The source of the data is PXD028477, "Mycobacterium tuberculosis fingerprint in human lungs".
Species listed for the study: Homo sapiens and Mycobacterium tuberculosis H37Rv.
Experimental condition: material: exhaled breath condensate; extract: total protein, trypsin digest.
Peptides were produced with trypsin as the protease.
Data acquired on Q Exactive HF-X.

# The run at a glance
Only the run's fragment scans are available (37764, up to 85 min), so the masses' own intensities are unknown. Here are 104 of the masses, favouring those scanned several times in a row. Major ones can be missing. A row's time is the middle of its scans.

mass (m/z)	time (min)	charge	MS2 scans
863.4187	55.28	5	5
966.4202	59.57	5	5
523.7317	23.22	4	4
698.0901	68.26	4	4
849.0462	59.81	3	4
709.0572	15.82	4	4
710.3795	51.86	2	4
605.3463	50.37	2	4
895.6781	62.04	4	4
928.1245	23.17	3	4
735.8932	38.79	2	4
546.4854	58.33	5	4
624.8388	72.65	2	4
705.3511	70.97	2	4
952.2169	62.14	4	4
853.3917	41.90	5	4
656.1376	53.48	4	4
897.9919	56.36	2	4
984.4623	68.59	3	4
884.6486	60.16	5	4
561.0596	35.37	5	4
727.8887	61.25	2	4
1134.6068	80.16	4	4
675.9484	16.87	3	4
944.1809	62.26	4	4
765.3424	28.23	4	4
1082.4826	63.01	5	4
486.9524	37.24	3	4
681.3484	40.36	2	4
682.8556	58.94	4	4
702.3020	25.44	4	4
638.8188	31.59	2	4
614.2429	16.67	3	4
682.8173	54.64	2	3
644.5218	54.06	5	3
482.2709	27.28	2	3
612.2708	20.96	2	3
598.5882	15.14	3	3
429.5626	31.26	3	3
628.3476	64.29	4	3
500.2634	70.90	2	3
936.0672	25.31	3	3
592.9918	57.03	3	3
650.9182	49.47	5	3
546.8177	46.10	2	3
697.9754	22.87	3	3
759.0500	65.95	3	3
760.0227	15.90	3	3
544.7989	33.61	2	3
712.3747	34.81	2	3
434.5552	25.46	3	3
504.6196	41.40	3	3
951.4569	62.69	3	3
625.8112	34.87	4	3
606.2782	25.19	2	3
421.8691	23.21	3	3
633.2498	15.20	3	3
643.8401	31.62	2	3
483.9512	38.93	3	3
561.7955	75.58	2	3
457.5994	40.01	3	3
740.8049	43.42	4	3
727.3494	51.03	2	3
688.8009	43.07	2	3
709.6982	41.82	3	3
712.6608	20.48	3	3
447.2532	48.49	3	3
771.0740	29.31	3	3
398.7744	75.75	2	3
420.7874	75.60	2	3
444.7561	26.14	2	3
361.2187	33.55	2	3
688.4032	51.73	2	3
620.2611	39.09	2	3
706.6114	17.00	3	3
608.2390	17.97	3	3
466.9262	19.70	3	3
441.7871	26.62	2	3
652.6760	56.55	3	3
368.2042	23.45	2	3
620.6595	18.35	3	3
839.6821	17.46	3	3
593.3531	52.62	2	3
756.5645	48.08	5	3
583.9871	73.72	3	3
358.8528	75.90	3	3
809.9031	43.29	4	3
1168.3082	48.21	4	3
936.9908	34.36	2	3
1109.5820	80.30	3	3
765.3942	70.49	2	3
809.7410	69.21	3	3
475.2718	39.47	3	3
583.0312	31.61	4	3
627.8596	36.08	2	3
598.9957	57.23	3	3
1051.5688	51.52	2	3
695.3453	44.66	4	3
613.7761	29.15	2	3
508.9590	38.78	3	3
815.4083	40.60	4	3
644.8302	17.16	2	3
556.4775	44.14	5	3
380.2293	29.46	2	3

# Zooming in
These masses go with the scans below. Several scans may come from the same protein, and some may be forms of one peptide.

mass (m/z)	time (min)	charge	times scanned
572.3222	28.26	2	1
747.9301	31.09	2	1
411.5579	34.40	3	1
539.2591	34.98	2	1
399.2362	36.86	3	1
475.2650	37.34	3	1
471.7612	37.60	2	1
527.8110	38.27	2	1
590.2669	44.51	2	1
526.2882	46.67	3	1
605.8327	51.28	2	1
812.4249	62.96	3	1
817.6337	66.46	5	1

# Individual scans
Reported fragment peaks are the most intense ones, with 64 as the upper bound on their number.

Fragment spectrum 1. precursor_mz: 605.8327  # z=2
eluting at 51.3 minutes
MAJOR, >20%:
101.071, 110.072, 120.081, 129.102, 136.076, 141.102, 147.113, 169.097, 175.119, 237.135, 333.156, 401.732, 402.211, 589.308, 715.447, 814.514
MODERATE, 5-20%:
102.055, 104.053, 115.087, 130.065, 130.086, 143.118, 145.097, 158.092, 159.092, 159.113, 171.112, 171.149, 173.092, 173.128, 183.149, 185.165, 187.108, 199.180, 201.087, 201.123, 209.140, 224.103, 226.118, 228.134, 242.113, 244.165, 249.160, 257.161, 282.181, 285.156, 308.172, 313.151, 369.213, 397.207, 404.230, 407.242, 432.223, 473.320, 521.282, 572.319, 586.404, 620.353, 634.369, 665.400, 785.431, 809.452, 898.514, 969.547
What each peak is:
110.072,Imm-H
120.081,Imm-F
224.103,b_3-H2O
242.113,b_3
282.181,PAI internal
285.156,a_4
308.172,AVH internal
313.151,b_4
369.213,SPAI internal
402.211,y_3
407.242,VAVH internal
572.319,y_5
785.431,y_7
809.452,b_9
898.514,y_8
969.547,y_9
Peptide matches:
1. GSPAINVAVHVF [likely, 80%]
2. none of these [long shot, 20%]

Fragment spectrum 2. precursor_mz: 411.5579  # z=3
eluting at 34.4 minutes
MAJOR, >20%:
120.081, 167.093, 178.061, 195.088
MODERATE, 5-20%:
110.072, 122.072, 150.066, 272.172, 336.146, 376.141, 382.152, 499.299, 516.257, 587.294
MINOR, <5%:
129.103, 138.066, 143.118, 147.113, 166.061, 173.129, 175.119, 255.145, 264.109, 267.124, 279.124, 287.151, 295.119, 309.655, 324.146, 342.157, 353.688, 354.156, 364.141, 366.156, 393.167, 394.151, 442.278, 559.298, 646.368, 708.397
What each peak is:
120.081,Imm-F
175.119,y_1
255.145,y_2-NH3
272.172,y_2
287.151,b_2-NH3
442.278,y_4
499.299,y_5
516.257,b_4
559.298,a_5
587.294,b_5
646.368,y_6
Peptide matches:
1. FRPDAFGGLPR [near certain, 99%]

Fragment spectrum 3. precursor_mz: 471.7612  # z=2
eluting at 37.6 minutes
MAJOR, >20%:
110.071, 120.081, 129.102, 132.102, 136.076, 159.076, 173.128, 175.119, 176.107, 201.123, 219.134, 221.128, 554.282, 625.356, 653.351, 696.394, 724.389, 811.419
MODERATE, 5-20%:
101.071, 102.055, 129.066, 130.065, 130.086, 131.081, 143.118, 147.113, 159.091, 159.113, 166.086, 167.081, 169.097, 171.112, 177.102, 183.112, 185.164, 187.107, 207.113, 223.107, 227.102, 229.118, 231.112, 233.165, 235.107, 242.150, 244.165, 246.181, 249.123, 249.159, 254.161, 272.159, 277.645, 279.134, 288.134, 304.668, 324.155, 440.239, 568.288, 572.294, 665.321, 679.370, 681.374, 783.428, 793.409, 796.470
What each peak is:
132.102,y_1
159.091,Imm-W
201.123,y_2-H2O
219.134,y_2
254.161,b_2
272.159,y_3-H2O
277.645,b_4++
440.239,b_3
554.282,b_4
568.288,PWNVA internal
625.356,a_5
653.351,b_5
696.394,a_6
724.389,b_6
783.428,a_7
793.409,b_7-H2O
811.419,b_7
Peptide matches:
1. RPWNVASL [near certain, 99%]

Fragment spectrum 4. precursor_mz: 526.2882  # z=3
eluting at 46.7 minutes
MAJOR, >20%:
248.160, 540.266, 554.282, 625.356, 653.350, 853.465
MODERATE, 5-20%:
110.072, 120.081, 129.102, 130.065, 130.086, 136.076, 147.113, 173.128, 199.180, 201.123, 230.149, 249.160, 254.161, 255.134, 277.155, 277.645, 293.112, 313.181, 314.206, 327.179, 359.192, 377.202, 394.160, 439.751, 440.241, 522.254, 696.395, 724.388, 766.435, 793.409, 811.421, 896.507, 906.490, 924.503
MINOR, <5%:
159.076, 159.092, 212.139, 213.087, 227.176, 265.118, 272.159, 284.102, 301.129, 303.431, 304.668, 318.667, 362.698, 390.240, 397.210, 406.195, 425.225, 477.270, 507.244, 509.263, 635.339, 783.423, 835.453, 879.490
Against scan 3, this peptide measures about 634.33 Da heavier. The peaks in common include scan 3's b_2, b_3, b_4, b_4++, b_5, b_6 and b_7. Moved by the same mass: that scan's y_1 to 766.435 (y_6 here), y_2 to 853.465 (y_7 here).
What each peak is:
129.102,y_1-H2O
130.086,y_1-NH3
136.076,Imm-Y
147.113,y_1
159.076,AS internal
159.092,Imm-W
173.128,SL-CO internal
199.180,LI-CO internal
201.123,SL internal
227.176,LI internal
230.149,y_2-H2O
248.160,y_2
249.160,IY-CO internal
254.161,b_2
265.118,YE-CO internal
272.159,ASL internal
277.155,IY internal
277.645,b_4++
293.112,YE internal
301.129,WN internal
314.206,SLI internal
318.667,b_5-NH3++
327.179,b_5++
359.192,y_3-H2O
362.698,b_6++
377.202,y_3
390.240,LIY internal
394.160,YET internal
397.210,b_7-H2O++
406.195,IYE internal
440.241,b_3
477.270,SLIY internal
507.244,IYET internal
522.254,y_4-H2O
540.266,y_4
554.282,b_4
625.356,a_5
635.339,b_5-H2O
653.350,b_5
696.395,a_6
724.388,b_6
766.435,y_6
783.423,a_7
793.409,b_7-H2O
811.421,b_7
835.453,y_7-H2O
853.465,y_7
896.507,a_8
906.490,b_8-H2O
924.503,b_8
Peptide matches:
1. RPWNVASLIYETK [near certain, 99%]

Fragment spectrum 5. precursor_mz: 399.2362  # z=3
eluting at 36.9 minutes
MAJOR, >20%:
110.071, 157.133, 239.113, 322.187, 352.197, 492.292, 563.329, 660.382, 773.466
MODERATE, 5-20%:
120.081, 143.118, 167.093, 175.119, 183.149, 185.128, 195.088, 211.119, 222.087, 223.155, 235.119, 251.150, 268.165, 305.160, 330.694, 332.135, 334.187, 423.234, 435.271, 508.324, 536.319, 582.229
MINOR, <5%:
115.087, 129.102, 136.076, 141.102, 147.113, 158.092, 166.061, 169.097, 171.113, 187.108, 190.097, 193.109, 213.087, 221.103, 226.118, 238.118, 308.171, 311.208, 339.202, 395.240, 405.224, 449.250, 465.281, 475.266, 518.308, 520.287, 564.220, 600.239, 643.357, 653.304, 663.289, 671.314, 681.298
What each peak is:
110.071,Imm-H
120.081,Imm-F
141.102,PA-CO internal
143.118,GI-CO internal
157.133,a_2
158.092,y_1-NH3
169.097,PA internal
171.113,GI internal
175.119,y_1
185.128,b_2
211.119,TH-CO internal
221.103,TH-H2O internal
223.155,HL-CO internal
226.118,PAG internal
239.113,TH internal
251.150,HL internal
268.165,b_3-H2O
305.160,y_2-NH3
322.187,y_2
330.694,y_6++
334.187,ITH-H2O internal
339.202,LPAG internal
352.197,ITH internal
395.240,a_4
405.224,b_4-H2O
423.234,b_4
435.271,y_3
449.250,THLP internal
465.281,ITHL internal
475.266,y_4-NH3
492.292,y_4
508.324,a_5
518.308,b_5-H2O
536.319,b_5
563.329,y_5
643.357,y_6-NH3
660.382,y_6
773.466,y_7
Peptide matches:
1. AITHLPAGIFR [near certain, 99%]

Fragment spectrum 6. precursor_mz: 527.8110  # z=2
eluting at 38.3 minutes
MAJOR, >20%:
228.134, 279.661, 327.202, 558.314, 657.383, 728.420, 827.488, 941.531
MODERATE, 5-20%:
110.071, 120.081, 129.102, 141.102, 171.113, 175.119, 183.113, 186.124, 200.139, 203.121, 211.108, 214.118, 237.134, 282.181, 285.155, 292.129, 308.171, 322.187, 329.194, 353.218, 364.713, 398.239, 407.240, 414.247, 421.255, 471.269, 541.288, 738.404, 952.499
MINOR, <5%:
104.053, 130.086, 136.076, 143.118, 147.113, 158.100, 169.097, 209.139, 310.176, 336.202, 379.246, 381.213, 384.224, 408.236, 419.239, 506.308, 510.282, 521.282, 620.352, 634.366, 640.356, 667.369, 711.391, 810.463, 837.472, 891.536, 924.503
What each peak is:
110.071,Imm-H
120.081,Imm-F
143.118,VA-CO internal
171.113,VA internal
175.119,y_1
186.124,NV-CO internal
200.139,a_2
209.139,VH-CO internal
211.108,b_2-NH3
214.118,NV internal
228.134,b_2
237.134,VH internal
279.661,y_4++
285.155,NVA internal
308.171,AVH internal
310.176,b_3-NH3
322.187,y_2
327.202,b_3
329.194,y_5++
336.202,VHV internal
364.713,y_6++
381.213,b_4-NH3
384.224,NVAV internal
398.239,b_4
407.240,VAVH internal
414.247,y_7++
421.255,y_3
471.269,y_8++
541.288,y_4-NH3
558.314,y_4
634.366,b_6
640.356,y_5-NH3
657.383,y_5
711.391,y_6-NH3
728.420,y_6
810.463,y_7-NH3
827.488,y_7
924.503,y_8-NH3
941.531,y_8
Peptide matches:
1. INVAVHVFR [near certain, 99%]

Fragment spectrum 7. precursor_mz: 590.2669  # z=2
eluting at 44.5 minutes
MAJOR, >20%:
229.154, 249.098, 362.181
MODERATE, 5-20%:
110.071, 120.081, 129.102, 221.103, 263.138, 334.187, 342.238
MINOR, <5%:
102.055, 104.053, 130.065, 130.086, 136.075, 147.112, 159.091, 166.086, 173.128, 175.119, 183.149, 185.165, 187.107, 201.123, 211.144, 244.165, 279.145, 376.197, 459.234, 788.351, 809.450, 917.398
What each peak is:
102.055,Imm-E
120.081,Imm-F
159.091,Imm-W
166.086,y_1
263.138,y_2
788.351,b_7
917.398,b_8
Peptide matches:
1. KAADDTWEPF [toss-up, 55%]
2. none of these [toss-up, 45%]

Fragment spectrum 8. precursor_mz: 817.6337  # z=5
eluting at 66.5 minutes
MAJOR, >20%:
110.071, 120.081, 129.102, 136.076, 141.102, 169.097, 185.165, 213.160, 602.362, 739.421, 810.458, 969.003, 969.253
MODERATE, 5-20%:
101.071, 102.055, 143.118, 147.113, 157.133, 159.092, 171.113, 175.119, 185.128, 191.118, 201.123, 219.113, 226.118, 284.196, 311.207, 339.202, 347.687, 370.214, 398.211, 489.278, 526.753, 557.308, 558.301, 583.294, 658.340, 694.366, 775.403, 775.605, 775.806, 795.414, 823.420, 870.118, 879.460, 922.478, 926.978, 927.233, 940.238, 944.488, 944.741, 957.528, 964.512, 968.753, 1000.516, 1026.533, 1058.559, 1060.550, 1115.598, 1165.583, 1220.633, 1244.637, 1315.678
What each peak is:
101.071,Imm-Q
102.055,Imm-E
110.071,Imm-H
120.081,Imm-F
141.102,PA-CO internal
143.118,GL-CO internal
169.097,PA internal
171.113,GL internal
175.119,y_1
185.165,a_2
191.118,FA-CO internal
201.123,LS internal
213.160,b_2
219.113,FA internal
226.118,PAG internal
339.202,LPAG internal
370.214,y_6++
489.278,y_4
557.308,PAGLFA internal
558.301,y_10++
602.362,y_5
658.340,y_12++
739.421,y_6
810.458,y_7
870.118,y_24+++
879.460,y_16++
957.528,y_8
1000.516,y_18++
1026.533,y_28+++
1115.598,y_10
1244.637,y_11
1315.678,y_12
Peptide matches:
1. VLPAGLFAHTPC(cam)LVGLSLTHNQLETVAEGTFAHLSNLR [very likely, 90%]

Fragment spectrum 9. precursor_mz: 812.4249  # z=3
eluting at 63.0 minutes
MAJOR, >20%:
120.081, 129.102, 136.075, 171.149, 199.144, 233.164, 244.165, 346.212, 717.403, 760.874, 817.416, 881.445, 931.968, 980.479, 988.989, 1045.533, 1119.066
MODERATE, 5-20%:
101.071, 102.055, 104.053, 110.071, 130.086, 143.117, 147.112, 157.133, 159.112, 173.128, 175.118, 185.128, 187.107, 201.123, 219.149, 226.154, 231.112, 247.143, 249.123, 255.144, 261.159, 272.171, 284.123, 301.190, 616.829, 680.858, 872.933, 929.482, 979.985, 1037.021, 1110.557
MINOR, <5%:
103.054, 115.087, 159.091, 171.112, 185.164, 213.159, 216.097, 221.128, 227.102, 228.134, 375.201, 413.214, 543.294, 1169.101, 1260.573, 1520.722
What each peak is:
101.071,Imm-Q
120.081,Imm-F
143.117,GL-CO internal
171.112,GL internal
171.149,a_2
175.118,y_1
199.144,b_2
216.097,NT internal
219.149,VF-CO internal
228.134,LN internal
233.164,FL-CO internal
247.143,VF internal
255.144,y_2-NH3
261.159,FL internal
272.171,y_2
284.123,PDA internal
346.212,b_3
375.201,FLN internal
543.294,y_10++
616.829,y_11++
680.858,y_12++
717.403,y_7
760.874,y_13++
817.416,y_14++
872.933,y_15-NH3++
881.445,y_15++
929.482,y_9
931.968,y_16++
979.985,y_17-H2O++
980.479,y_17-NH3++
988.989,y_17++
1037.021,y_18-NH3++
1045.533,y_18++
1110.557,y_19-NH3++
1119.066,y_19++
Peptide matches:
1. VVFLNTQLC(cam)QFRPDAFGGLPR [near certain, 99%]

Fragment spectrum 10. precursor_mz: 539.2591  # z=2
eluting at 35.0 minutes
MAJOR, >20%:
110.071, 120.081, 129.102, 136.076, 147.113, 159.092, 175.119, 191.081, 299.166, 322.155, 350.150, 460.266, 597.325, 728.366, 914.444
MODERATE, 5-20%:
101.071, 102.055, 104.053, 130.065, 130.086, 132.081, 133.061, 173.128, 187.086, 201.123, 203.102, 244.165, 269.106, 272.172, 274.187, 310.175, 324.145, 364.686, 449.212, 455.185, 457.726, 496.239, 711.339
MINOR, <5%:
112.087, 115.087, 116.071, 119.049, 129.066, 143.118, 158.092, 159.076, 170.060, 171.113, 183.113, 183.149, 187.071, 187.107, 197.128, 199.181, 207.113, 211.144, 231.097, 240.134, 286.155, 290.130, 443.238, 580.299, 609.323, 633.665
What each peak is:
104.053,Imm-M
110.071,Imm-H
112.087,Imm-R-NH3
136.076,Imm-Y
158.092,y_1-NH3
159.092,Imm-W
175.119,y_1
269.106,MH internal
274.187,y_2
286.155,WV internal
299.166,y_4++
322.155,a_2
324.145,HW internal
350.150,b_2
364.686,y_5++
443.238,y_3-NH3
449.212,y_6-NH3++
455.185,WMH internal
457.726,y_6++
460.266,y_3
580.299,y_4-NH3
597.325,y_4
711.339,y_5-NH3
728.366,y_5
914.444,y_6
Peptide matches:
1. YWMHWVR [near certain, 99%]

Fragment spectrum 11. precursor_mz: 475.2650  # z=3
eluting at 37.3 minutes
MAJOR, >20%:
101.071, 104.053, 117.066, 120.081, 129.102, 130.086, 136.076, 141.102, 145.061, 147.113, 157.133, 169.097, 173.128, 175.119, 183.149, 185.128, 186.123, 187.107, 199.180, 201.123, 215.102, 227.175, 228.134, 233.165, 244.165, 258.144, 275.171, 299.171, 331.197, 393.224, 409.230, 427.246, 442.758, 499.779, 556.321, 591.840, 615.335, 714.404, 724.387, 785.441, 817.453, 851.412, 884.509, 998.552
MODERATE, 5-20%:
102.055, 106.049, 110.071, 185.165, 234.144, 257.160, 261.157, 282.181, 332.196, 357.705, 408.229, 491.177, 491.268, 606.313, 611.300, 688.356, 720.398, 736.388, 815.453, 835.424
What each peak is:
110.071,Imm-H
117.066,a_2
120.081,Imm-F
145.061,b_2
175.119,y_1
282.181,PAI internal
299.171,AIN internal
357.705,y_5++
393.224,y_6++
427.246,y_11+++
442.758,y_7++
491.268,y_8-NH3++
499.779,y_8++
556.321,y_9++
591.840,y_10++
615.335,y_4
714.404,y_5
785.441,y_6
884.509,y_7
998.552,y_8
Peptide matches:
1. GSPAINVAVH(cam)VFR [likely, 70%]
2. none of these [long shot, 30%]

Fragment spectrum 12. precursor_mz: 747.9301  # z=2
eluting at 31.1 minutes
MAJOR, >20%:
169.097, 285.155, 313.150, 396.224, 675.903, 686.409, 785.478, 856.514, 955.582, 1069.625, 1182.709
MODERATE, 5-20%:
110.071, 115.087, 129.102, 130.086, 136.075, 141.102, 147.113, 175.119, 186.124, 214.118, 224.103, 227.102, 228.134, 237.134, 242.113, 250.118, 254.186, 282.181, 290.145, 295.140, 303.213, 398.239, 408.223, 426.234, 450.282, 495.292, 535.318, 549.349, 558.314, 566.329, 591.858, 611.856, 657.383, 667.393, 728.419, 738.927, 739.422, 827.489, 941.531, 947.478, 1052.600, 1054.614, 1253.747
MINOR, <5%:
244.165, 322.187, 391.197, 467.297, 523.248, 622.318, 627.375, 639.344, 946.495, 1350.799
What each peak is:
110.071,Imm-H
129.102,y_1-H2O
130.086,y_1-NH3
141.102,PA-CO internal
147.113,y_1
169.097,PA internal
214.118,a_3
224.103,b_3-H2O
228.134,IN internal
237.134,VH internal
242.113,b_3
282.181,PAI internal
285.155,a_4
295.140,b_4-H2O
303.213,y_2
313.150,b_4
396.224,PAIN internal
398.239,a_5
408.223,b_5-H2O
426.234,b_5
450.282,y_3
495.292,PAINV internal
523.248,b_6-NH3
535.318,y_9++
549.349,y_4
566.329,PAINVA internal
591.858,y_10++
622.318,b_7-NH3
627.375,y_11++
639.344,b_7
667.393,y_12-NH3++
675.903,y_12++
686.409,y_5
738.927,p-H2O++
739.422,p-NH3++
785.478,y_6
856.514,y_7
955.582,y_8
1052.600,y_9-NH3
1069.625,y_9
1182.709,y_10
1253.747,y_11
1350.799,y_12
Peptide matches:
1. GSPAINVAVHVFRK [near certain, 99%]

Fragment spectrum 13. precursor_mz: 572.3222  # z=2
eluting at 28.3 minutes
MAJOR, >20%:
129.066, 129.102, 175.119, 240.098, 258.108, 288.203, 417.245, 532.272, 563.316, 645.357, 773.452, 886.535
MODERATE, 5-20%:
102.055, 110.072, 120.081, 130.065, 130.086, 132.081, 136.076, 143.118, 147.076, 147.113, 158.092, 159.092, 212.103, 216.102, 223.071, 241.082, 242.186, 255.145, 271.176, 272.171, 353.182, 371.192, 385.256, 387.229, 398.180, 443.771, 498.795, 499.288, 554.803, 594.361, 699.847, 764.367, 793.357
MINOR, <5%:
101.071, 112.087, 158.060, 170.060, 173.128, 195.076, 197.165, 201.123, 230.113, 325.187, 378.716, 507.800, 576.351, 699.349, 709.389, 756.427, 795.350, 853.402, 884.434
What each peak is:
101.071,Imm-Q
102.055,Imm-E
112.087,Imm-R-NH3
158.092,y_1-NH3
175.119,y_1
230.113,QE-CO internal
240.098,QE-H2O internal
242.186,KL internal
258.108,QE internal
271.176,y_2-NH3
288.203,y_2
353.182,b_3-H2O
371.192,b_3
378.716,y_6-NH3++
387.229,y_6++
417.245,y_3
499.288,b_4
532.272,y_4
563.316,p-H2O++
594.361,b_5-H2O
645.357,y_5
709.389,b_6-H2O
756.427,y_6-NH3
773.452,y_6
Peptide matches:
1. LQEKLDELR [likely, 70%]
2. QLEKLDELR [long shot, 25%]

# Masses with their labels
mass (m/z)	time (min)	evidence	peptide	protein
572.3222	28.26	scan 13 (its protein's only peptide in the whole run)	LQEKLDELR (uncertain)	THAP4, if the peptide is right (rests on one peptide)
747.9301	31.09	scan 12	GSPAINVAVHVFRK	TTR
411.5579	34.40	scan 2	FRPDAFGGLPR	CPN2
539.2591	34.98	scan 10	YWMHWVR	IGHV3-74
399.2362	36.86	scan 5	AITHLPAGIFR	CPN2
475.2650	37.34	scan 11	GSPAINVAVH(cam)VFR (uncertain)	TTR, if the peptide is right
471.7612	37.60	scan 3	RPWNVASL	C9
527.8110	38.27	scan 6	INVAVHVFR	TTR
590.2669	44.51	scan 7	KAADDTWEPF (uncertain)	TTR, if the peptide is right
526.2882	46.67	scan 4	RPWNVASLIYETK	C9
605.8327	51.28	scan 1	GSPAINVAVHVF (uncertain)	TTR, if the peptide is right
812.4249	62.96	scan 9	VVFLNTQLC(cam)QFRPDAFGGLPR	CPN2
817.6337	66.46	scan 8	VLPAGLFAHTPC(cam)LVGLSLTHNQLETVAEGTFAHLSNLR	CPN2

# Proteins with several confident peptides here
- Scans 2, 5, 8 and 9: 4 peptides of Carboxypeptidase N subunit 2 (CPN2, P22792). These scans cover residues 78-98, 279-316 and 324-334 of its 545 residues.
- Scans 3 and 4: 2 peptides of Complement component C9 (C9, P02748). These scans cover residues 195-207 of its 559 residues.
- Scans 6 and 12: 2 peptides of Transthyretin (TTR, P02766). These scans cover residues 42-55 of its 147 residues. Scans 1, 7 and 11 may belong here too.